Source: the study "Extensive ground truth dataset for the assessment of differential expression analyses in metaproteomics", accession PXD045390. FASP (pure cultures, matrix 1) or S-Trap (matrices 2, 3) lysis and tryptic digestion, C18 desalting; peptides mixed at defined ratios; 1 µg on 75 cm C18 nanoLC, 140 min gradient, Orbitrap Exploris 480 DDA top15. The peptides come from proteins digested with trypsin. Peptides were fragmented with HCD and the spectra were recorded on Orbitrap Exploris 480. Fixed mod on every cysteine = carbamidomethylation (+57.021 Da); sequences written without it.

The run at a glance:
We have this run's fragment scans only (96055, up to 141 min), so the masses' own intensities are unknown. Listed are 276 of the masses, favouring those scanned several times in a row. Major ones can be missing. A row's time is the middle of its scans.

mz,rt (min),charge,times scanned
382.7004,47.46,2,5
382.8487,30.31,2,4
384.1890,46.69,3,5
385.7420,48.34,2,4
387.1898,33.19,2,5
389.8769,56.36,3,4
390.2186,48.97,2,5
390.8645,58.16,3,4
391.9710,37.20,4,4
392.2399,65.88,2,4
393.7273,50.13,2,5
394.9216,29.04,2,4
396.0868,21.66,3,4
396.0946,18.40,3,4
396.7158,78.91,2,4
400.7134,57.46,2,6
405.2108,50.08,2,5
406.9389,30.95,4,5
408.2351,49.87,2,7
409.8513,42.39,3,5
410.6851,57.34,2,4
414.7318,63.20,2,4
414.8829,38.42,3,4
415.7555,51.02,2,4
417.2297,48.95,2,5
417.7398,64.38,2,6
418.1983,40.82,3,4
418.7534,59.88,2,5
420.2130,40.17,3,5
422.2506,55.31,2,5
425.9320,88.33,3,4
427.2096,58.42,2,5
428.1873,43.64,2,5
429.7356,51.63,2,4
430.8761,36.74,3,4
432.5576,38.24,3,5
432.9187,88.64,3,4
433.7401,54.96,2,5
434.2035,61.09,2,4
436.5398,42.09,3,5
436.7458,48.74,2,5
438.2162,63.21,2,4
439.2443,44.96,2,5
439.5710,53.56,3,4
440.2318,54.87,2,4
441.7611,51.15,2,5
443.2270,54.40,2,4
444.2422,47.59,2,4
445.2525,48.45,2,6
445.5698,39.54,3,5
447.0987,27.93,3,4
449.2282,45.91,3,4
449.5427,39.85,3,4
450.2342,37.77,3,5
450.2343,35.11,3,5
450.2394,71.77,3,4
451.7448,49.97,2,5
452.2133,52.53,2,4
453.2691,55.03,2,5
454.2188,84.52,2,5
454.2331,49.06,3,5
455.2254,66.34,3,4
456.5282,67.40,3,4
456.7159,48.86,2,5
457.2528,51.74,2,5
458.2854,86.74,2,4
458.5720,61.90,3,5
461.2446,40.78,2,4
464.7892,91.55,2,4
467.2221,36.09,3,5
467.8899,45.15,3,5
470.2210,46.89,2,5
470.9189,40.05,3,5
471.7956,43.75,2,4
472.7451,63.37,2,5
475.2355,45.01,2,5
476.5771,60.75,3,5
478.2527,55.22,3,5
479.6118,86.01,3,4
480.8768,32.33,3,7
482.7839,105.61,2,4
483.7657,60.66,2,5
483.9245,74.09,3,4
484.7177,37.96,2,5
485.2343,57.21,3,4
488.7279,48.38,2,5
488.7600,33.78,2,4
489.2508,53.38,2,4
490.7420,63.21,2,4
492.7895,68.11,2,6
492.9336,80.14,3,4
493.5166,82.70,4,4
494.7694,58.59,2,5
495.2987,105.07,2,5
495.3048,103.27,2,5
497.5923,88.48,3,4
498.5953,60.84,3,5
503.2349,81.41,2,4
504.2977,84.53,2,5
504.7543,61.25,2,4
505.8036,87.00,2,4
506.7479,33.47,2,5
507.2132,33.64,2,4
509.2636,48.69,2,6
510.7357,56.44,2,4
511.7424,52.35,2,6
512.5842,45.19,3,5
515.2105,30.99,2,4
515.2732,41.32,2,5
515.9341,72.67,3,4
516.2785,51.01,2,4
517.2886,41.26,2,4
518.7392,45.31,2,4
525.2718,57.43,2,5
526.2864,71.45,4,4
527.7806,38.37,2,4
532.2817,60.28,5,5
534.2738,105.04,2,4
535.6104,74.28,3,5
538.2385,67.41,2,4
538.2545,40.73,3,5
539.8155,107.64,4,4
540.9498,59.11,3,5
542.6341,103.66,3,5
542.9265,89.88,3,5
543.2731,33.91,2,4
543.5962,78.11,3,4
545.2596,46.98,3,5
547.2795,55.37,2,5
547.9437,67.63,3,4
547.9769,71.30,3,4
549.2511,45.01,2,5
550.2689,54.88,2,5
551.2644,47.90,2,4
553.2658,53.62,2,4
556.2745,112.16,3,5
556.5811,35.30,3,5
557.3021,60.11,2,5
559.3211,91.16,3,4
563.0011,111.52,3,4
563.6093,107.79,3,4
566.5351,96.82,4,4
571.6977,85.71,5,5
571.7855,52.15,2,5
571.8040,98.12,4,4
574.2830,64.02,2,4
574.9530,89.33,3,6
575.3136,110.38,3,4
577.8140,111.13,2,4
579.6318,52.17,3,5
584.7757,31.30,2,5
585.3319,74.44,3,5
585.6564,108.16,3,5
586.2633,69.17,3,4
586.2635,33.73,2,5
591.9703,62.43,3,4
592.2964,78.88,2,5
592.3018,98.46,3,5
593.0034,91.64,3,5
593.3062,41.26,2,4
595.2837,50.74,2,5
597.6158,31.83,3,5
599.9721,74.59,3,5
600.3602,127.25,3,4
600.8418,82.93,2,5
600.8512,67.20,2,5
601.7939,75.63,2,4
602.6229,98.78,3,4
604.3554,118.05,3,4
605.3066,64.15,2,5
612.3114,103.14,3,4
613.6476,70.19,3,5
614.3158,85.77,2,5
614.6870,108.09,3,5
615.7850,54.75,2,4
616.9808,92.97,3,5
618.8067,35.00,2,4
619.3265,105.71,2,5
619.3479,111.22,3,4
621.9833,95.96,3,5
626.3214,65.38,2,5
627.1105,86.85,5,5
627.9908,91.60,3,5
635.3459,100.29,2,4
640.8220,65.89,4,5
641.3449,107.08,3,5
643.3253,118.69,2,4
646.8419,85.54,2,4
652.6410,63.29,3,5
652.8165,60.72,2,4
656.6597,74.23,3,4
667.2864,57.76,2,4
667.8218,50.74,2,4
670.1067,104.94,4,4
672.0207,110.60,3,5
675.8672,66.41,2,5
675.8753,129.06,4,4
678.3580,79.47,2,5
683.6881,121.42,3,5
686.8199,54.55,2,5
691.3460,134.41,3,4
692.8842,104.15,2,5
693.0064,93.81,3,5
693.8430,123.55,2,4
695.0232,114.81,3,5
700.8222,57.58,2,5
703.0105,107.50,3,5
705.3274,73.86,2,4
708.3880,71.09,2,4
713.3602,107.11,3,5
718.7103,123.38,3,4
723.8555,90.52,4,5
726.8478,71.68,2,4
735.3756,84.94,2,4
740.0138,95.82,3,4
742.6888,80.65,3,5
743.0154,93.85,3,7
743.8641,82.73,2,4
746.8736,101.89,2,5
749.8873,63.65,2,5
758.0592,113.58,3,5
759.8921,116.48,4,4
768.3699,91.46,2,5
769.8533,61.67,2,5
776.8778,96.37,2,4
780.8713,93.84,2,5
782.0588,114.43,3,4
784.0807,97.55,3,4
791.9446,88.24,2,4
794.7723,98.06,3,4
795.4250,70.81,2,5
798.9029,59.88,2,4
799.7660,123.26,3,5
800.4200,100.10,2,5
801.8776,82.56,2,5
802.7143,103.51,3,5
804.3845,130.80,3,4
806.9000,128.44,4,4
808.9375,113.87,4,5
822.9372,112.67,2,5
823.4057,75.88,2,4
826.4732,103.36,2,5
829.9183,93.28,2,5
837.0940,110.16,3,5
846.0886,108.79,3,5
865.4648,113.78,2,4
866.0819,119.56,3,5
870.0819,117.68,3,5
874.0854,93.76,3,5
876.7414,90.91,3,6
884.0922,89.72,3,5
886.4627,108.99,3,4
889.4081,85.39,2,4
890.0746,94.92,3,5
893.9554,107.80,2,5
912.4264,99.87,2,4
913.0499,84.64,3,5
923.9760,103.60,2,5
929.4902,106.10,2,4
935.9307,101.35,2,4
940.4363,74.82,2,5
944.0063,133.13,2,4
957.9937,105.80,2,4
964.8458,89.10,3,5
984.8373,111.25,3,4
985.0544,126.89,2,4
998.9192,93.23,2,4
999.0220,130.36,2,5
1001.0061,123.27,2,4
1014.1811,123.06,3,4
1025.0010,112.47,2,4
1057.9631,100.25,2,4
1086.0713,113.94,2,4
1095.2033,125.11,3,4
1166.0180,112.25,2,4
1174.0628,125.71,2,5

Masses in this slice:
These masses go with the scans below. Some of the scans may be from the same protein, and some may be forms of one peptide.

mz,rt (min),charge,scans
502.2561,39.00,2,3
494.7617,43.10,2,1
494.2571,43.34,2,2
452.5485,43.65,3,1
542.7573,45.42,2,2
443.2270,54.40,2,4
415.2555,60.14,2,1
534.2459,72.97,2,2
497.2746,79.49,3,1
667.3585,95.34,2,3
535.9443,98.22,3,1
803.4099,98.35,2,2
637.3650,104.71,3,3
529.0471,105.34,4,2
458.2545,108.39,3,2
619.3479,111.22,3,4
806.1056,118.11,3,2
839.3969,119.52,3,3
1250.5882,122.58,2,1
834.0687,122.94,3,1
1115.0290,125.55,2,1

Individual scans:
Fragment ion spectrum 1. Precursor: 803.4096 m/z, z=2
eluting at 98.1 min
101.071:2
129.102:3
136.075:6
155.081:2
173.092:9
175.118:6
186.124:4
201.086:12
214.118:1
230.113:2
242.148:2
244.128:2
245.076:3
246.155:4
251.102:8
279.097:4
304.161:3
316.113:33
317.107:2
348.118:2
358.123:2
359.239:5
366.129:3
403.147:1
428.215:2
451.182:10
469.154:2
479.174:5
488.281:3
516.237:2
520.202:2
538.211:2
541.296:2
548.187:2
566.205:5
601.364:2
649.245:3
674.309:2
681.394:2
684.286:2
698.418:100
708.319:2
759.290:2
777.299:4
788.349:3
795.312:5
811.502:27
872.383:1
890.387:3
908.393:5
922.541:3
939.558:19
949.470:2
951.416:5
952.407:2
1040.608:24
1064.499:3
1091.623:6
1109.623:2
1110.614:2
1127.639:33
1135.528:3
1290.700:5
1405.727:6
Candidate peptides:
1. AEDYSTQIPLELAR | 99%
Protein: Transcription termination/antitermination protein NusA (nusA, Q1MN37, Rhizobium johnstonii)
Fragment annotation: y1 at 175.118; y2 at 246.155; y3 at 359.239; y4 at 488.281; y5 at 601.364; y6 at 698.418; y7 at 811.502; y8 at 939.558; y9 at 1040.608; y10 at 1127.639; y11 at 1290.700; y12 at 1405.727; b2 at 201.086; b3 at 316.113; b4 at 479.174; b5 at 566.205; b7 at 795.312; b8 at 908.393; y6-NH3 at 681.394; y8-NH3 at 922.541; y10-H2O at 1109.623; y10-NH3 at 1110.614; b6-H2O at 649.245; b7-H2O at 777.299; b8-H2O at 890.387; a2 at 173.092; a4 at 451.182; a5 at 538.211; TQ internal at 230.113; QI internal at 242.148; ED internal at 245.076; YS internal at 251.102; DY internal at 279.097; DYS-H2O internal at 348.118; DYS internal at 366.129; Q immonium at 101.071; Y immonium at 136.075
Likely also present: LDLQALYNSAPDER [z=2] - y2 at 304.161; y4 at 516.237; b5 at 541.296; y6 at 674.309; y7 at 788.349; y8 at 951.416; y9 at 1064.499; y10 at 1135.528

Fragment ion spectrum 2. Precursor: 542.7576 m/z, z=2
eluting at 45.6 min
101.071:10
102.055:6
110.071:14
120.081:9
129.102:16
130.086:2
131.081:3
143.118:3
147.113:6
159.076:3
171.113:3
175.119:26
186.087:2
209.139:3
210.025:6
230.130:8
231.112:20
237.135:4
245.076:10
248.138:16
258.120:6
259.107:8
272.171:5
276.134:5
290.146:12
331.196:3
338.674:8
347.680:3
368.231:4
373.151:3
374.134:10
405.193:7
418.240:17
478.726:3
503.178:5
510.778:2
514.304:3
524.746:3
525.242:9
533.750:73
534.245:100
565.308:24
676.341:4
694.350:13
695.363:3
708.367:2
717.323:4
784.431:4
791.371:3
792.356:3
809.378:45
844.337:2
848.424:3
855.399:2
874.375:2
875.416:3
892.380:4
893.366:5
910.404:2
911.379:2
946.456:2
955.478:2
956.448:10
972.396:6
Candidate peptides:
1. QFDEFKDR | 99%
Protein: Transcription termination/antitermination protein NusA (nusA, Q1MN37, Rhizobium johnstonii)
Fragment annotation: y1 at 175.119; y2 at 290.146; y3 at 418.240; y4 at 565.308; y5 at 694.350; y5^2+ at 347.680; y6 at 809.378; y6^2+ at 405.193; y7 at 956.448; y7^2+ at 478.726; b2 at 276.134; y5-H2O at 676.341; y5-H2O^2+ at 338.674; y6-H2O at 791.371; y6-NH3 at 792.356; b2-H2O at 258.120; b2-NH3 at 259.107; b3-H2O at 373.151; b3-NH3 at 374.134; b4-NH3 at 503.178; b7-H2O at 892.380; b7-NH3 at 893.366; a1 at 101.071; a2 at 248.138; precursor-H2O^2+ at 533.750; precursor-NH3^2+ at 534.245; DE internal at 245.076; E immonium at 102.055; F immonium at 120.081

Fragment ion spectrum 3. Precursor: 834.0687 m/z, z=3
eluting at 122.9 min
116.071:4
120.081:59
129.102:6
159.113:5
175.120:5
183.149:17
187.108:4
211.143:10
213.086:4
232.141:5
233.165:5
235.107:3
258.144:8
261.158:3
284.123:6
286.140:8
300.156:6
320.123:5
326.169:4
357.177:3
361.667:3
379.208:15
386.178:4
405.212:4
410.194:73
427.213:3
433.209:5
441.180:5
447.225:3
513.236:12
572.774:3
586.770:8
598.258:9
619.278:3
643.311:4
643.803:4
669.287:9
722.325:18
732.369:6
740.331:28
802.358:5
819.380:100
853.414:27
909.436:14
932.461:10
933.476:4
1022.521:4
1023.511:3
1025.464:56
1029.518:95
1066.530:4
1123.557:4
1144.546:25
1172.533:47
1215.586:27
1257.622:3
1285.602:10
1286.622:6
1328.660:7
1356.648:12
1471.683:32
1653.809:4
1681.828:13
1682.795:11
Candidate peptides:
1. DRNPDAALGDFIADPLPPMDFGR | 99%
Protein: Transcription termination/antitermination protein NusA (nusA, Q1MN37, Rhizobium johnstonii)
Fragment annotation: y1 at 175.120; y2 at 232.141; y3 at 379.208; y6 at 722.325; y6^2+ at 361.667; y7 at 819.380; y7^2+ at 410.194; y8 at 932.461; y9 at 1029.518; y10 at 1144.546; y10^2+ at 572.774; y11 at 1215.586; y12 at 1328.660; b3 at 386.178; b5 at 598.258; b7 at 740.331; b8 at 853.414; b8^2+ at 427.213; b10 at 1025.464; b10^2+ at 513.236; b11 at 1172.533; b11^2+ at 586.770; b12^2+ at 643.311; b13 at 1356.648; b14 at 1471.683; b16 at 1681.828; y7-NH3 at 802.358; PL-CO internal at 183.149; PL internal at 211.143; PD internal at 213.086; FI-CO internal at 233.165; FI internal at 261.158; PDA internal at 284.123; LGD internal at 286.140; IAD internal at 300.156; GDF internal at 320.123; DPL internal at 326.169; ALGD internal at 357.177; LGDF internal at 433.209; PPMD internal at 441.180; DFIA internal at 447.225; F immonium at 120.081

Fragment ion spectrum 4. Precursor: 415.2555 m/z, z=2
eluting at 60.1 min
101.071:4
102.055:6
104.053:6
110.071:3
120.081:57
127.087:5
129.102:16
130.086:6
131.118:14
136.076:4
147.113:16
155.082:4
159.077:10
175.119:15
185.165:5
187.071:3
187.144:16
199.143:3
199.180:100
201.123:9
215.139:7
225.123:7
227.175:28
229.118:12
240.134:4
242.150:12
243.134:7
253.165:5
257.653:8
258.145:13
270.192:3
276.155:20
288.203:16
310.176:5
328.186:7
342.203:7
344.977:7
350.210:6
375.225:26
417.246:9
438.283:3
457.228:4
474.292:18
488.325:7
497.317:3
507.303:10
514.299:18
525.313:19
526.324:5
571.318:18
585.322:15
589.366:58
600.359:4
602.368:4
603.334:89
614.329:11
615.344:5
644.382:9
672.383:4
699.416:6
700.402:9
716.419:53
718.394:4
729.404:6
Candidate peptides:
1. LLEVVEK | 99%
Protein: Transcription termination/antitermination protein NusA (nusA, Q1MN37, Rhizobium johnstonii)
Fragment annotation: y1 at 147.113; y2 at 276.155; y3 at 375.225; y4 at 474.292; y5 at 603.334; y6 at 716.419; b2 at 227.175; y1-H2O at 129.102; y1-NH3 at 130.086; y2-H2O at 258.145; y5-H2O at 585.322; a2 at 199.180; VV internal at 199.143; EV-CO internal at 201.123; LE-CO internal at 215.139; LE-H2O internal at 225.123; EV internal at 229.118; LE internal at 243.134; EVV-H2O internal at 310.176; EVV internal at 328.186; LEV internal at 342.203; EVVE internal at 457.228; E immonium at 102.055
Likely also present: LRPASFGPEIR [z=3] - y1 at 175.119; b2 at 270.192; y2 at 288.203; y3 at 417.246; b4 at 438.283; y4 at 514.299; b5 at 525.313; y5 at 571.318; b6 at 672.383; b7 at 729.404

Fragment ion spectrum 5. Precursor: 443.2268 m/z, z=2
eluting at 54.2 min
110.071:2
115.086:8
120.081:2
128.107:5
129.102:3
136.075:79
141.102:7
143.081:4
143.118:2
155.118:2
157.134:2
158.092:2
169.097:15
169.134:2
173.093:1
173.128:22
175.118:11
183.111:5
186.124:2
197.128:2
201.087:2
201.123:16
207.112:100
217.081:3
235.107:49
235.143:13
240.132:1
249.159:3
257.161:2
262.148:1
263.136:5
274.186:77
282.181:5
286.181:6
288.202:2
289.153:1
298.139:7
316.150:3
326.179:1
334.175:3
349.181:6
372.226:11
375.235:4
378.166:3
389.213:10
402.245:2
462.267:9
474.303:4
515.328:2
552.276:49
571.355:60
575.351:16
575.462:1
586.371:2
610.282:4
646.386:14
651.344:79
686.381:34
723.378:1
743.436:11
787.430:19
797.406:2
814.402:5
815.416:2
Candidate peptides:
1. AYVYDVR | 99%
Protein: Transcription termination/antitermination protein NusA (nusA, Q1MN37, Rhizobium johnstonii)
Fragment annotation: y1 at 175.118; y2 at 274.186; y3 at 389.213; y4 at 552.276; y5 at 651.344; y5^2+ at 326.179; y6 at 814.402; b2 at 235.107; b3 at 334.175; y1-NH3 at 158.092; y2-NH3 at 257.161; a2 at 207.112; YV-CO internal at 235.143; YV internal at 263.136; VYD internal at 378.166; Y immonium at 136.075
Likely also present: VTDPVSIR [z=2] - b2 at 201.123; y2 at 288.202; b3 at 316.150; y3 at 375.235; y4 at 474.303; y5 at 571.355; y6 at 686.381; y7 at 787.430

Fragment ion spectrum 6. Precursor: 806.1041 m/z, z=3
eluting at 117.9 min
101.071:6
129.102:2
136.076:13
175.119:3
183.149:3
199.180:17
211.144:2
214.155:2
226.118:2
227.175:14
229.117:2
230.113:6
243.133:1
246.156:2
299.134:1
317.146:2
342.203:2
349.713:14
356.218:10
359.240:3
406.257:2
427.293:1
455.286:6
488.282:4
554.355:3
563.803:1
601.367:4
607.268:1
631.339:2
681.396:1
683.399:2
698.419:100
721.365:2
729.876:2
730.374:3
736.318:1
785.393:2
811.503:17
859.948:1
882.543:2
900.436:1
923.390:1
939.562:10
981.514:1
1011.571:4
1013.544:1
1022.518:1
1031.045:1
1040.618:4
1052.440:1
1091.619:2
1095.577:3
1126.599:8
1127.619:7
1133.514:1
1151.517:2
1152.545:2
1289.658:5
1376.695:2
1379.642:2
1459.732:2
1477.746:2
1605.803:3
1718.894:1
Relative to scan 1, the neutral mass is about 810.49 Da heavier. Recurring here: that scan's y1, y2, y3, y4, y5, y6, y8 and y9. Shifted by that mass: scan 1's b2 to 1011.571 (b9 here), b3 to 1126.599 (b10 here), b4 to 1289.658 (b11 here), b5 to 1376.695 (b12 here), b7 to 1605.803 (b14 here).
Candidate peptides:
1. LLEVVEKAEDYSTQIPLELAR | 99%
Protein: Transcription termination/antitermination protein NusA (nusA, Q1MN37, Rhizobium johnstonii)
Fragment annotation: y1 at 175.119; y2 at 246.156; y3 at 359.240; y4 at 488.282; y5 at 601.367; y6 at 698.419; y6^2+ at 349.713; y8 at 939.562; y9 at 1040.618; y17^2+ at 981.514; y18^2+ at 1031.045; y19^2+ at 1095.577; b2 at 227.175; b3 at 356.218; b4 at 455.286; b5 at 554.355; b6 at 683.399; b9 at 1011.571; b10 at 1126.599; b10^2+ at 563.803; b11 at 1289.658; b12 at 1376.695; b13 at 1477.746; b14 at 1605.803; b15 at 1718.894; b15^2+ at 859.948; y6-NH3 at 681.396; b13-H2O at 1459.732; b13-H2O^2+ at 730.374; a2 at 199.180; a4 at 427.293; IP-CO internal at 183.149; IP internal at 211.144; EV internal at 229.117; TQ internal at 230.113; LE internal at 243.133; STQ-H2O internal at 299.134; STQ internal at 317.146; LEV internal at 342.203; Q immonium at 101.071; Y immonium at 136.076

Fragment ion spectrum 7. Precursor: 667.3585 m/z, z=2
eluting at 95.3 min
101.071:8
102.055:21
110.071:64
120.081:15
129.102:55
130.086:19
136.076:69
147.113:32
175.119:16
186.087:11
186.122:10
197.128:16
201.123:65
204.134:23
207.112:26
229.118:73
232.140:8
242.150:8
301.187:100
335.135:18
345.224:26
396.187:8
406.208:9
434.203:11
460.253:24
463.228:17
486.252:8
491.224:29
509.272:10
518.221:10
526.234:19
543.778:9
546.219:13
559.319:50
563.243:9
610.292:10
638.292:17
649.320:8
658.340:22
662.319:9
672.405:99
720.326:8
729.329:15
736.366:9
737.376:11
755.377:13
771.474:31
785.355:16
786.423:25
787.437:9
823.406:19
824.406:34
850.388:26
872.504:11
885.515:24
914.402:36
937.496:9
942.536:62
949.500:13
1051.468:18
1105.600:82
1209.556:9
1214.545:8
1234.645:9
Candidate peptides:
1. VEYGNVIVDLGR | 99%
Protein: Transcription termination/antitermination protein NusA (nusA, Q1MN37, Rhizobium johnstonii)
Fragment annotation: y1 at 175.119; y2 at 232.140; y3 at 345.224; y4 at 460.253; y5 at 559.319; y6 at 672.405; y7 at 771.474; y8 at 885.515; y9 at 942.536; y10 at 1105.600; y11 at 1234.645; b2 at 229.118; b5 at 563.243; b6 at 662.319; b5-NH3 at 546.219; a2 at 201.123; YGN internal at 335.135; YGNV internal at 434.203; E immonium at 102.055; Y immonium at 136.076

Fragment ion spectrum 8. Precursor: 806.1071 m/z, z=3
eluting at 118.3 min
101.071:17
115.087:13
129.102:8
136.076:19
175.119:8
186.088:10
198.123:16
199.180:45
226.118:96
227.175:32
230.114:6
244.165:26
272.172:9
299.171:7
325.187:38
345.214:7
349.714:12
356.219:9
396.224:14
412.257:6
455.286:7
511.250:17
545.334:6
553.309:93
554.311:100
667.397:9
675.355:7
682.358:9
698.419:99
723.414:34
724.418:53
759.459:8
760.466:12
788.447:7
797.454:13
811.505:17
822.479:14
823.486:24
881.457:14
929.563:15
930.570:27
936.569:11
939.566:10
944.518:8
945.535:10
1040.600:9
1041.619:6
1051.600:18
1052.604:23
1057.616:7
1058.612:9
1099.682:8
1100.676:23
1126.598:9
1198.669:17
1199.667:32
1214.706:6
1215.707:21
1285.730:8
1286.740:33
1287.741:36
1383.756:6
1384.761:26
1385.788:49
Same precursor as scan 6 and at about the same time. Recurring here: that scan's b3, b4, b10, y1, y6, y6^2+, y8 and y9.
Candidate peptides:
1. LLEVVEKAEDYSTQIPLELAR | 90%
Protein: Transcription termination/antitermination protein NusA (nusA, Q1MN37, Rhizobium johnstonii)
Fragment annotation: y1 at 175.119; y6 at 698.419; y6^2+ at 349.714; y8 at 939.566; y9 at 1040.600; b2 at 227.175; b3 at 356.219; b4 at 455.286; b10 at 1126.598; a2 at 199.180; Q immonium at 101.071; Y immonium at 136.076
Likely also present: LLGQFDLVGLPPSPR [z=2] - y2 at 272.172; b4 at 412.257; y5 at 553.309; y7 at 723.414; y8 at 822.479

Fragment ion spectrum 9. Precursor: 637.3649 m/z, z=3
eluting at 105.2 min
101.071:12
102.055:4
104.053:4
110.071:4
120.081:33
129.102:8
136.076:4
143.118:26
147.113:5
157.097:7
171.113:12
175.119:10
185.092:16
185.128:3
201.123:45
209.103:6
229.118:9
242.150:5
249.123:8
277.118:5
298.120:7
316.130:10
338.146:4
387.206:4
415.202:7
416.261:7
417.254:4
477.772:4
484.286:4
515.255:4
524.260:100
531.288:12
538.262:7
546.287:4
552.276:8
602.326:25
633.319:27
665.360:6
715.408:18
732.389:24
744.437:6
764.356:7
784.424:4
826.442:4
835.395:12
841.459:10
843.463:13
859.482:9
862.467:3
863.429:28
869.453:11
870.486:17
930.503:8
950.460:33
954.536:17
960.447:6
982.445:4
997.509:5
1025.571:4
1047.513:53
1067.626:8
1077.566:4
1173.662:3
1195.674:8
Candidate peptides:
1. AVSANRLELLQIADAVAR | 99%
Protein: Transcription termination/antitermination protein NusA (nusA, Q1MN37, Rhizobium johnstonii)
Fragment annotation: y1 at 175.119; y4 at 416.261; y5 at 531.288; y6 at 602.326; y7 at 715.408; y8 at 843.463; y16^2+ at 870.486; b2 at 171.113; b8 at 841.459; b9 at 954.536; b9^2+ at 477.772; b10 at 1067.626; b11 at 1195.674; y8-NH3 at 826.442; b17-H2O^2+ at 859.482; a2 at 143.118; AVA internal at 242.150; Q immonium at 101.071; E immonium at 102.055
Likely also present: AHEVTPEAFADFIHSLK [z=3] - y1 at 147.113; b2 at 209.103; b3 at 338.146; y4 at 484.286; b5 at 538.262; y6 at 744.437; b7 at 764.356; b8 at 835.395; y8 at 930.503; y9 at 1077.566

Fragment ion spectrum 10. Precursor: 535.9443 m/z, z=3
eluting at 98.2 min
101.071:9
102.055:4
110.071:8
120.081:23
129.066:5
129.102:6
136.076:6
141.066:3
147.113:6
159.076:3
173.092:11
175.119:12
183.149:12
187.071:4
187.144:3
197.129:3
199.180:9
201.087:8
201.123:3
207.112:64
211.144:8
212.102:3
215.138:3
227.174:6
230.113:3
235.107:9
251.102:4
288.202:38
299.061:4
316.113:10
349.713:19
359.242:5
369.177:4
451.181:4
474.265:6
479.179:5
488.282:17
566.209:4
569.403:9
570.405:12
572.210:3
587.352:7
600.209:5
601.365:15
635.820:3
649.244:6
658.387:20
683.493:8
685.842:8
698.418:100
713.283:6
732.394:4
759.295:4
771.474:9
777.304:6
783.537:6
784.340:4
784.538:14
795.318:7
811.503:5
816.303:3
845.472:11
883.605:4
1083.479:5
The same neutral mass as scan 1, in a different charge state and at about the same time. The peaks in common include that scan's b5, b7, y1, y3, y4, y5, y6 and y7.
Candidate peptides:
1. AEDYSTQIPLELAR | 99%
Protein: Transcription termination/antitermination protein NusA (nusA, Q1MN37, Rhizobium johnstonii)
Fragment annotation: y1 at 175.119; y3 at 359.242; y4 at 488.282; y5 at 601.365; y6 at 698.418; y6^2+ at 349.713; y7 at 811.503; b2 at 201.087; b3 at 316.113; b4 at 479.179; b5 at 566.209; b7 at 795.318; b6-H2O at 649.244; b7-H2O at 777.304; a2 at 173.092; Q immonium at 101.071; E immonium at 102.055; Y immonium at 136.076
Likely also present: SFTDMDHIAIADLR [z=3] - b2 at 235.107; y2 at 288.202; b4 at 451.181; y4 at 474.265; y5 at 587.352; y6 at 658.387; y7 at 771.474

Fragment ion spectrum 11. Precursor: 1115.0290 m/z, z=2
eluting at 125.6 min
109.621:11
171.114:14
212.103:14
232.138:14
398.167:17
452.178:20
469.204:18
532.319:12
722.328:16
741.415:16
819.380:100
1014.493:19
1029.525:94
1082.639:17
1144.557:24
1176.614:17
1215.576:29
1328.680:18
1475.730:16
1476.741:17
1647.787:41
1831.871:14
Against scan 3, this peptide measures about 271.14 Da lighter. Recurring here: scan 3's y2, y6, y7, y9, y10, y11 and y12.
Candidate peptides:
1. NPDAALGDFIADPLPPMDFGR | 90%
Protein: Transcription termination/antitermination protein NusA (nusA, Q1MN37, Rhizobium johnstonii)
Fragment annotation: y2 at 232.138; y6 at 722.328; y7 at 819.380; y9 at 1029.525; y10 at 1144.557; y11 at 1215.576; y12 at 1328.680; y13 at 1475.730; y15 at 1647.787; y17 at 1831.871; b2 at 212.103; b4 at 398.167; b5 at 469.204; b10 at 1014.493; b5-NH3 at 452.178; LG internal at 171.114; y13 iso1 at 1476.741

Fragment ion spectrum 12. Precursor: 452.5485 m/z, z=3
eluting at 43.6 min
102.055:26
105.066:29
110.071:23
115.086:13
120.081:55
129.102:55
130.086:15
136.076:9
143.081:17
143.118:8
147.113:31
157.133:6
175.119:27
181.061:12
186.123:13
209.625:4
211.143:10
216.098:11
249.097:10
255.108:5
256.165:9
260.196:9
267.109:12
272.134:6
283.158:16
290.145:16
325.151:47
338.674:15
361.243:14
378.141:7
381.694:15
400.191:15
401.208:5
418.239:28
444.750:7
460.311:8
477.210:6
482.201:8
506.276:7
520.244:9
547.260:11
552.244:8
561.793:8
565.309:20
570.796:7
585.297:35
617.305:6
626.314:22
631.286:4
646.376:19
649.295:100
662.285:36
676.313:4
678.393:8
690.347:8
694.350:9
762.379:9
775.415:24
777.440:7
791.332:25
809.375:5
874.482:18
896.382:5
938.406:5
Against scan 2, the neutral mass is about 271.12 Da heavier. Recurring here: that scan's y1, y2, y3, y4, y5 and y6. Moved by the same mass: scan 2's b2 to 547.260 (b4 here).
Candidate peptides:
1. DRQFDEFKDR | 99%
Protein: Transcription termination/antitermination protein NusA (nusA, Q1MN37, Rhizobium johnstonii)
Fragment annotation: y1 at 175.119; y2 at 290.145; y3 at 418.239; y3^2+ at 209.625; y4 at 565.309; y4^2+ at 283.158; y5 at 694.350; y6 at 809.375; b2 at 272.134; b3 at 400.191; b4 at 547.260; b5 at 662.285; b6 at 791.332; b7 at 938.406; y3-NH3 at 401.208; y5-H2O^2+ at 338.674; b2-NH3 at 255.108; E immonium at 102.055; F immonium at 120.081
Likely also present: SQEHVEGEVTLK [z=3] - y1 at 147.113; b2 at 216.098; y2 at 260.196; y3 at 361.243; y4 at 460.311; b4 at 482.201; y6 at 646.376; y7 at 775.415; y8 at 874.482

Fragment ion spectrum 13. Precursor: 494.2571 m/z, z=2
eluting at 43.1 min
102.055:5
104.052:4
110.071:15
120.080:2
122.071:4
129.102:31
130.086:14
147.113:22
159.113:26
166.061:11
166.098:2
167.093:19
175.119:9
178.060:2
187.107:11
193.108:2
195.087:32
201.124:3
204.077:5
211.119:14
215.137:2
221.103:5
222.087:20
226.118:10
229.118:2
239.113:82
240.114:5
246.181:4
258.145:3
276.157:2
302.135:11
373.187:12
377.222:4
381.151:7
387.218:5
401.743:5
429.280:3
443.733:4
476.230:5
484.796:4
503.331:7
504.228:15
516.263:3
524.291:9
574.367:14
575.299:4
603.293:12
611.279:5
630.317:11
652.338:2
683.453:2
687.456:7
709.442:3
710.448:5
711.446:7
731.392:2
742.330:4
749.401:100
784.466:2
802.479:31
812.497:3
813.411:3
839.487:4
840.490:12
Candidate peptides:
1. THPQFMVK | 99%
Protein: Transcription termination/antitermination protein NusA (nusA, Q1MN37, Rhizobium johnstonii)
Fragment annotation: y1 at 147.113; y2 at 246.181; y3 at 377.222; y4 at 524.291; y6 at 749.401; y7^2+ at 443.733; b2 at 239.113; b6 at 742.330; y1-H2O at 129.102; y1-NH3 at 130.086; b2-H2O at 221.103; a2 at 211.119; PQ internal at 226.118; PQF internal at 373.187; PQFM internal at 504.228; PQFMV internal at 603.293; M immonium at 104.052; H immonium at 110.071; F immonium at 120.080
Likely also present: SVDLATVKR [z=2] - y1 at 175.119; b2 at 187.107; b3 at 302.135; y4 at 503.331; y5 at 574.367; y7 at 802.479

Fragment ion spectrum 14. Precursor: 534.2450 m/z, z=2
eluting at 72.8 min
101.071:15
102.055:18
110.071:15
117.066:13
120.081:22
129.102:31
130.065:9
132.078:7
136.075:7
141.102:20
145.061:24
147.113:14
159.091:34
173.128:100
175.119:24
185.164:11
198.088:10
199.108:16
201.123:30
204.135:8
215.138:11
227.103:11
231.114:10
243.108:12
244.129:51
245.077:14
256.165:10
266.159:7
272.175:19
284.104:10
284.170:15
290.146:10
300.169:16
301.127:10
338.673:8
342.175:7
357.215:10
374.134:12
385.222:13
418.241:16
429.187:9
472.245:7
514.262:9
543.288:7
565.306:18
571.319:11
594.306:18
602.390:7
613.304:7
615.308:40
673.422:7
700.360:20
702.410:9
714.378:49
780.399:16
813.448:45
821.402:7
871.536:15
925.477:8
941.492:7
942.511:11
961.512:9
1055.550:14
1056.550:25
Against scan 2, this peptide measures about 17.03 Da lighter. Recurring here: that scan's y1, y2, y3 and y4.
Candidate peptides:
1. [Gln->pyro-Glu]-QFDEFKDR | 90%
Protein: Transcription termination/antitermination protein NusA (nusA, Q1MN37, Rhizobium johnstonii)
Fragment annotation: y1 at 175.119; y2 at 290.146; y3 at 418.241; y4 at 565.306; b3 at 374.134; y5-H2O^2+ at 338.673; a2 at 231.114; Q immonium at 101.071; E immonium at 102.055; F immonium at 120.081
Likely also present: SGVLWNQVVTETHK [z=3] - b2 at 145.061; y1 at 147.113; b3 at 244.129; y2 at 284.170; b4 at 357.215; y3 at 385.222; y4 at 514.262; b5 at 543.288; y5 at 615.308; y6 at 714.378; y7 at 813.448; y9 at 1055.550

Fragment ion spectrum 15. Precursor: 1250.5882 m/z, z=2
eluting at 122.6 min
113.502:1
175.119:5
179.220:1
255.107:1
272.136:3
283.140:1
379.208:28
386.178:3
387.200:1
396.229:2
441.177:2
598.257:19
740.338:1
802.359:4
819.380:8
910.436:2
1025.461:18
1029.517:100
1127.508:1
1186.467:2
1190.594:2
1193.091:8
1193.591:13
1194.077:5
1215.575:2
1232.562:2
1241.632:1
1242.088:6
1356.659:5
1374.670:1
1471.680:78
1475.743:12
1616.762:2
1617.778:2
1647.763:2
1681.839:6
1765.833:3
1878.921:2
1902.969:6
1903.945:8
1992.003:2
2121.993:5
The same neutral mass as scan 3, at another charge and at about the same time. The peaks in common include that scan's b13, b14, b16, y1, y3, y7, y9 and y11.
Candidate peptides:
1. DRNPDAALGDFIADPLPPMDFGR | 90%
Protein: Transcription termination/antitermination protein NusA (nusA, Q1MN37, Rhizobium johnstonii)
Fragment annotation: y1 at 175.119; y3 at 379.208; y7 at 819.380; y9 at 1029.517; y11 at 1215.575; y13 at 1475.743; y15 at 1647.763; y18 at 1902.969; y22^2+ at 1193.091; b2 at 272.136; b3 at 386.178; b5 at 598.257; b7 at 740.338; b9 at 910.436; b10 at 1025.461; b13 at 1356.659; b14 at 1471.680; b16 at 1681.839; b20 at 2121.993; y7-NH3 at 802.359; y10-NH3 at 1127.508; b2-NH3 at 255.107; precursor-NH3^2+ at 1242.088; PPMD internal at 441.177; y22^2+ iso1 at 1193.591

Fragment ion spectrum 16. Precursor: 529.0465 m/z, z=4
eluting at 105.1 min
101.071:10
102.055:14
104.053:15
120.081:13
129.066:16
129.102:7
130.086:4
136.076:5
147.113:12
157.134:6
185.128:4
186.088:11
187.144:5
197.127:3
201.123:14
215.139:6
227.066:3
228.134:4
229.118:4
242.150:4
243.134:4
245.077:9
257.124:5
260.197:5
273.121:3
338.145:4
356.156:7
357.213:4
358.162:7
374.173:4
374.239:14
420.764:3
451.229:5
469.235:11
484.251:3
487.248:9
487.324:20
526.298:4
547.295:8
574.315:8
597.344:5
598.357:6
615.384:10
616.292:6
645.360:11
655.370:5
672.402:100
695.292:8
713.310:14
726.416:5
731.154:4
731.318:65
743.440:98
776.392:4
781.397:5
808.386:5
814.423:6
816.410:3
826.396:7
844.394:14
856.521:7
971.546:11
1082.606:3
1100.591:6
Candidate peptides:
1. EKVIDREIVLAAMADAIQK | 90%
Protein: Transcription termination/antitermination protein NusA (nusA, Q1MN37, Rhizobium johnstonii)
Fragment annotation: y1 at 147.113; y5 at 574.315; y6 at 645.360; y7 at 776.392; b3 at 357.213; b9 at 1082.606; b10^2+ at 598.357; y1-H2O at 129.102; y1-NH3 at 130.086; y9-NH3^2+ at 451.229; a1 at 102.055; Q immonium at 101.071; M immonium at 104.053
Likely also present: AGGSTLEDIAGQLNLK [z=3] - b2 at 129.066; b3 at 186.088; y2 at 260.197; b4 at 273.121; y3 at 374.239; b6 at 487.248; y4 at 487.324; y5 at 615.384; b7 at 616.292; y6 at 672.402; b8 at 731.318; y7 at 743.440; y8 at 856.521; y9 at 971.546; y10 at 1100.591

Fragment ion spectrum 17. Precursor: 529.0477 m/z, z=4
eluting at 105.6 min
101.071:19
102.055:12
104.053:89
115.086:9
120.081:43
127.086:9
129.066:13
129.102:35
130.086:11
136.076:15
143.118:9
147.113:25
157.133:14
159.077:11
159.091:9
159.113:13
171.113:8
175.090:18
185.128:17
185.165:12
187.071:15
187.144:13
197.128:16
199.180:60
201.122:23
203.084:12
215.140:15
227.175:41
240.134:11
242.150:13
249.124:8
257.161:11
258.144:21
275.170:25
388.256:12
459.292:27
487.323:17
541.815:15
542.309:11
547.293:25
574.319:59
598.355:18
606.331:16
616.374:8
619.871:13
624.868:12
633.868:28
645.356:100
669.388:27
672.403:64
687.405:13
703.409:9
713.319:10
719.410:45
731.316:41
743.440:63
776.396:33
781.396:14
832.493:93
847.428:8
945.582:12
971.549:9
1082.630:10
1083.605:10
The same precursor as scan 16 and at about the same time. Shared peaks include scan 16's b9, b10^2+, y1, y5, y6 and y7.
Candidate peptides:
1. EKVIDREIVLAAMADAIQK | 99%
Protein: Transcription termination/antitermination protein NusA (nusA, Q1MN37, Rhizobium johnstonii)
Fragment annotation: y1 at 147.113; y2 at 275.170; y3 at 388.256; y4 at 459.292; y5 at 574.319; y6 at 645.356; y7 at 776.396; y8 at 847.428; b2 at 258.144; b9 at 1082.630; b9^2+ at 541.815; b10^2+ at 598.355; b11^2+ at 633.868; b12^2+ at 669.388; y1-H2O at 129.102; y1-NH3 at 130.086; y2-H2O at 257.161; b2-H2O at 240.134; b11-H2O^2+ at 624.868; a1 at 102.055; Q immonium at 101.071; M immonium at 104.053
Likely also present: AGGSTLEDIAGQLNLK [z=3] - b2 at 129.066; y4 at 487.323; y6 at 672.403; b8 at 731.316; y7 at 743.440; y9 at 971.549

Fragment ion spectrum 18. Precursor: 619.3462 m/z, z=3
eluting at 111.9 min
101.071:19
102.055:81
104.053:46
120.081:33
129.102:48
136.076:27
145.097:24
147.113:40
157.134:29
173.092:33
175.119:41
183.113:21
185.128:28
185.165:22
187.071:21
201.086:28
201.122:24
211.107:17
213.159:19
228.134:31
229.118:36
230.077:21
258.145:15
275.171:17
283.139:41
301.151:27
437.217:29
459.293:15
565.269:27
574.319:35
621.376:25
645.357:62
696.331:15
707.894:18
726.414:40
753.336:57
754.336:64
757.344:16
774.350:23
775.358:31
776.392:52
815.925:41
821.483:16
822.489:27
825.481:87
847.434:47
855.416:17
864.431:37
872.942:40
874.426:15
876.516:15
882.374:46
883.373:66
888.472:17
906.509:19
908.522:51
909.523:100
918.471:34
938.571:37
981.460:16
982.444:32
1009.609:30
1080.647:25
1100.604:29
Relative to scan 16, the neutral mass is about 257.14 Da lighter. Shared peaks include that scan's y1, y5, y6 and y7. Shifted by that mass: scan 16's b9 to 825.481 (b7 here).
Candidate peptides:
1. VIDREIVLAAMADAIQK | 99%
Protein: Transcription termination/antitermination protein NusA (nusA, Q1MN37, Rhizobium johnstonii)
Fragment annotation: y1 at 147.113; y2 at 275.171; y4 at 459.293; y5 at 574.319; y6 at 645.357; y7 at 776.392; y8 at 847.434; y9 at 918.471; b2 at 213.159; b6 at 726.414; b7 at 825.481; b8 at 938.571; b9 at 1009.609; b10 at 1080.647; y1-H2O at 129.102; y2-NH3 at 258.145; a2 at 185.165; Q immonium at 101.071; E immonium at 102.055; M immonium at 104.053
Likely also present: TAETELEVVEGMQFDR [z=3] - b2 at 173.092; y1 at 175.119; y3 at 437.217; y4 at 565.269; y6 at 753.336; b7 at 774.350; y7 at 882.374

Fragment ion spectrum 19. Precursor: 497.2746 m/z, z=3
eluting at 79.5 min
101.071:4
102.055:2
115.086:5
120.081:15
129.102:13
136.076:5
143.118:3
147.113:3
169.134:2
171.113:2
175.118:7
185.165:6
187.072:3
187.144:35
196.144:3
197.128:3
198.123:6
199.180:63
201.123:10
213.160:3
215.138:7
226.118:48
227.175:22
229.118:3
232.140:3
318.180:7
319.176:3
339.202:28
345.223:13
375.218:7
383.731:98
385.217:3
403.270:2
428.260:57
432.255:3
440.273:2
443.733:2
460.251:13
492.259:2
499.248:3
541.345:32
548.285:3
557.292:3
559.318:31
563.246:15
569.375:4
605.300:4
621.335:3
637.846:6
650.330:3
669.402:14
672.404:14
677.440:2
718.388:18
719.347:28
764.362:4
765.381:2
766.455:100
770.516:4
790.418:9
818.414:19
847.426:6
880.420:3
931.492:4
Compared with scan 7, this peptide measures about 156.10 Da heavier. Recurring here: that scan's y1, y2, y3, y4, y5 and y6. Shifted by that mass: scan 7's b2 to 385.217 (b3 here), b5 to 719.347 (b6 here), b6 to 818.414 (b7 here).
Candidate peptides:
1. RVEYGNVIVDLGR | 99%
Protein: Transcription termination/antitermination protein NusA (nusA, Q1MN37, Rhizobium johnstonii)
Fragment annotation: y1 at 175.118; y2 at 232.140; y3 at 345.223; y4 at 460.251; y5 at 559.318; y6 at 672.404; b3 at 385.217; b4 at 548.285; b5 at 605.300; b6 at 719.347; b7 at 818.414; b8 at 931.492; b2-NH3^2+ at 120.081; b11-NH3^2+ at 621.335; a7 at 790.418; E immonium at 102.055; Y immonium at 136.076
Likely also present: IIPQIPVGR [z=2] - b2 at 227.175; y4 at 428.260; y5 at 541.345; y6 at 669.402; y7 at 766.455

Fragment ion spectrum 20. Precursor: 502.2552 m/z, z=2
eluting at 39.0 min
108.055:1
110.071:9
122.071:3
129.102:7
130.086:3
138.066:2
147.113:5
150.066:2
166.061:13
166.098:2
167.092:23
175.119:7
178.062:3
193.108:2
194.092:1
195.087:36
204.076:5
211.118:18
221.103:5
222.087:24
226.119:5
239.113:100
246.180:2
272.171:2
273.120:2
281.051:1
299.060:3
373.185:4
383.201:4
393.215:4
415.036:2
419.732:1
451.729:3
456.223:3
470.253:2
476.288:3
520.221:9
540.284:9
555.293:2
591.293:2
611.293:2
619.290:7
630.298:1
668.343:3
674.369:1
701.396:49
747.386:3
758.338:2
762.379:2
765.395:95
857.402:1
Compared with scan 13, this peptide measures about 16.00 Da heavier. Shared peaks include that scan's b2, y1 and y2. Shifted by that mass, divided by the ion's charge: scan 13's b6 to 758.338, y3 to 393.215, y4 to 540.284, y6 to 765.395, y7^2+ to 451.729.
Candidate peptides:
1. THPQFM[Oxidation]VK | 99%
Protein: Transcription termination/antitermination protein NusA (nusA, Q1MN37, Rhizobium johnstonii)
Fragment annotation: y1 at 147.113; y2 at 246.180; y3 at 393.215; y4 at 540.284; y5 at 668.343; y6 at 765.395; y6^2+ at 383.201; y7^2+ at 451.729; b2 at 239.113; b5 at 611.293; b6 at 758.338; b7 at 857.402; y1-H2O at 129.102; y1-NH3 at 130.086; y4-CH4SO at 476.288; y6-CH4SO at 701.396; y7-CH4SO^2+ at 419.732; b2-H2O at 221.103; a2 at 211.118; precursor-CH4SO^2+ at 470.253; PQ internal at 226.119; PQF internal at 373.185; PQFM[Oxidation] internal at 520.221; PQFM[Oxidation]V internal at 619.290; H immonium at 110.071

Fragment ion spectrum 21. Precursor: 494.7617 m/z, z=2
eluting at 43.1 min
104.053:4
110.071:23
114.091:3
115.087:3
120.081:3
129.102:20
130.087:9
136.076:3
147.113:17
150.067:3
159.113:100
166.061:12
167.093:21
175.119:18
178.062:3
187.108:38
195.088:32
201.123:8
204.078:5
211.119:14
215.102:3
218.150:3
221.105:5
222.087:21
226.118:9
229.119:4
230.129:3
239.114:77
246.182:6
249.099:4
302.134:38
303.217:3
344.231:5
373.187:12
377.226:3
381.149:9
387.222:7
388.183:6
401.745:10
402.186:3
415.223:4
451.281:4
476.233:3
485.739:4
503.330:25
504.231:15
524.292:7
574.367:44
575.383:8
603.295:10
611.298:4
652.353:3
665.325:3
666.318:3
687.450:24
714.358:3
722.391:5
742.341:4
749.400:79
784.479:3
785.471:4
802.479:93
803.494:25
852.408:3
Candidate peptides:
1. THPQFMVK with an M+1 precursor | 99%
Protein: Transcription termination/antitermination protein NusA (nusA, Q1MN37, Rhizobium johnstonii)
Fragment annotation: y1 at 147.113; y2 at 246.182; y3 at 377.226; y4 at 524.292; y5 at 652.353; y6 at 749.400; b2 at 239.114; b5 at 611.298; b6 at 742.341; y1-H2O at 129.102; y1-NH3 at 130.087; b2-H2O at 221.105; a2 at 211.119; precursor-NH3^2+ at 485.739; PQF internal at 373.187; PQFM internal at 504.231; PQFMV internal at 603.295; M immonium at 104.053; H immonium at 110.071; F immonium at 120.081

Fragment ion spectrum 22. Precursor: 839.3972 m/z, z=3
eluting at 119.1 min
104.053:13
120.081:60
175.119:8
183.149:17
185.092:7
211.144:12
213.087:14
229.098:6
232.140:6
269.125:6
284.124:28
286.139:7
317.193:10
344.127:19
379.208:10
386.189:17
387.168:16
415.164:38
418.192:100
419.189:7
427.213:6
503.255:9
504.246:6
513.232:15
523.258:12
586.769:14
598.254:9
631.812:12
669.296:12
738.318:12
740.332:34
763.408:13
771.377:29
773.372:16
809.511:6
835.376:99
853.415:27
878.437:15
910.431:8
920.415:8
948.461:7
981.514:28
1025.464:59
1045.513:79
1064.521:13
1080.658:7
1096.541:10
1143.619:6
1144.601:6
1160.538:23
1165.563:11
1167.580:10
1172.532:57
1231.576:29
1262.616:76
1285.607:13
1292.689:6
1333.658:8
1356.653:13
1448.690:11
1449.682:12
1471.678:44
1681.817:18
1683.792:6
Relative to scan 3, the neutral mass is about 15.99 Da heavier. Recurring here: that scan's b11, b11^2+, b13, b14, b16, y1, y2 and y3. Moved by the same mass, divided by the ion's charge: scan 3's y6 to 738.318, y7 to 835.376, y7^2+ to 418.192, y8 to 948.461, y9 to 1045.513.
Candidate peptides:
1. DRNPDAALGDFIADPLPPM[Oxidation]DFGR | 99%
Protein: Transcription termination/antitermination protein NusA (nusA, Q1MN37, Rhizobium johnstonii)
Fragment annotation: y1 at 175.119; y2 at 232.140; y3 at 379.208; y6 at 738.318; y7 at 835.376; y7^2+ at 418.192; y8 at 948.461; y9 at 1045.513; y9^2+ at 523.258; y10 at 1160.538; y11 at 1231.576; b5 at 598.254; b6 at 669.296; b7 at 740.332; b8 at 853.415; b8^2+ at 427.213; b9 at 910.431; b10 at 1025.464; b10^2+ at 513.232; b11 at 1172.532; b11^2+ at 586.769; b12 at 1285.607; b13 at 1356.653; b14 at 1471.678; b16 at 1681.817; y7-CH4SO at 771.377; y9-CH4SO at 981.514; y10-CH4SO at 1096.541; y11-CH4SO at 1167.580; PL-CO internal at 183.149; PD-CO internal at 185.092; PL internal at 211.144; PD internal at 213.087; PDA internal at 284.124; LGD internal at 286.139; M immonium at 104.053; F immonium at 120.081

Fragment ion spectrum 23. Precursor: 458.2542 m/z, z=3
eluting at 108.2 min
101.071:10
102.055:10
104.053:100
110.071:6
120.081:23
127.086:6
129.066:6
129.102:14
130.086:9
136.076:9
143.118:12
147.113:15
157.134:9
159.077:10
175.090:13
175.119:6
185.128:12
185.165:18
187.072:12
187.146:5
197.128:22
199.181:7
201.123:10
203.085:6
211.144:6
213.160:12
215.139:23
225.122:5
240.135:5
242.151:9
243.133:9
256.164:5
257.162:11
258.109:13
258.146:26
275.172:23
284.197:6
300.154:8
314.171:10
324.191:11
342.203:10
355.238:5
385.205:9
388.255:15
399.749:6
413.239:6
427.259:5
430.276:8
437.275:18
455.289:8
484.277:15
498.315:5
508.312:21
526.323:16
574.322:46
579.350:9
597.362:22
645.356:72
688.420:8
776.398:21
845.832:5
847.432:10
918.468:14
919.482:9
Relative to scan 18, this peptide measures about 483.28 Da lighter. The peaks in common include that scan's y1, y2, y5, y6, y7, y8 and y9. Moved by the same mass: scan 18's b6 to 243.133 (b2 here), b7 to 342.203 (b3 here), b8 to 455.289 (b4 here), b9 to 526.323 (b5 here), b10 to 597.362 (b6 here).
Candidate peptides:
1. EIVLAAMADAIQK | 99%
Protein: Transcription termination/antitermination protein NusA (nusA, Q1MN37, Rhizobium johnstonii)
Fragment annotation: y1 at 147.113; y2 at 275.172; y3 at 388.255; y5 at 574.322; y6 at 645.356; y7 at 776.398; y8 at 847.432; y9 at 918.468; b2 at 243.133; b3 at 342.203; b4 at 455.289; b5 at 526.323; b6 at 597.362; y1-H2O at 129.102; y1-NH3 at 130.086; y2-H2O at 257.162; y2-NH3 at 258.146; b2-H2O at 225.122; b3-H2O at 324.191; b4-H2O at 437.275; b5-H2O at 508.312; b6-H2O at 579.350; a1 at 102.055; a2 at 215.139; LA-CO internal at 157.134; AD-CO internal at 159.077; AM-CO internal at 175.090; LA internal at 185.128; IV-CO internal at 185.165; AD internal at 187.072; AM internal at 203.085; IV internal at 213.160; IQ internal at 242.151; LAA internal at 256.164; ADA internal at 258.109; VLA internal at 284.197; DAI internal at 300.154; Q immonium at 101.071; M immonium at 104.053

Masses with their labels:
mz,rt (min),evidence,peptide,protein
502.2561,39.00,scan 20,THPQFM[Oxidation]VK,nusA
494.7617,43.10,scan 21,THPQFMVK with an M+1 precursor,nusA
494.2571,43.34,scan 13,THPQFMVK,nusA
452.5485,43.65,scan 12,DRQFDEFKDR,nusA
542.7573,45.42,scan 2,QFDEFKDR,nusA
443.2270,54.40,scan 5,AYVYDVR,nusA
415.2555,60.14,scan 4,LLEVVEK,nusA
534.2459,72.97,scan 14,[Gln->pyro-Glu]-QFDEFKDR,nusA
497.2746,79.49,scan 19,RVEYGNVIVDLGR,nusA
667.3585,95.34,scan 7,VEYGNVIVDLGR,nusA
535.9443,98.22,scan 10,AEDYSTQIPLELAR,nusA
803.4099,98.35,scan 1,AEDYSTQIPLELAR,nusA
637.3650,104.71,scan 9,AVSANRLELLQIADAVAR,nusA
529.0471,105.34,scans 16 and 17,EKVIDREIVLAAMADAIQK,nusA
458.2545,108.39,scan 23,EIVLAAMADAIQK,nusA
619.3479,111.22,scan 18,VIDREIVLAAMADAIQK,nusA
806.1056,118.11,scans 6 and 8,LLEVVEKAEDYSTQIPLELAR,nusA
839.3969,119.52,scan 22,DRNPDAALGDFIADPLPPM[Oxidation]DFGR,nusA
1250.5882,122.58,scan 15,DRNPDAALGDFIADPLPPMDFGR,nusA
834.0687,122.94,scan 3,DRNPDAALGDFIADPLPPMDFGR,nusA
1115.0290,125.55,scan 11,NPDAALGDFIADPLPPMDFGR,nusA

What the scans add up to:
- Scans 1, 2, 3, 4, 5, 6, 7, 8, 9, 10, 11, 12, 13, 14, 15, 16, 17, 18, 19, 20, 21, 22 and 23: 15 peptides of Transcription termination/antitermination protein NusA (nusA, Q1MN37, Rhizobium johnstonii). These scans cover residues 2-38, 66-109, 129-138, 149-161, 185-191 and 204-211 of its 533 residues.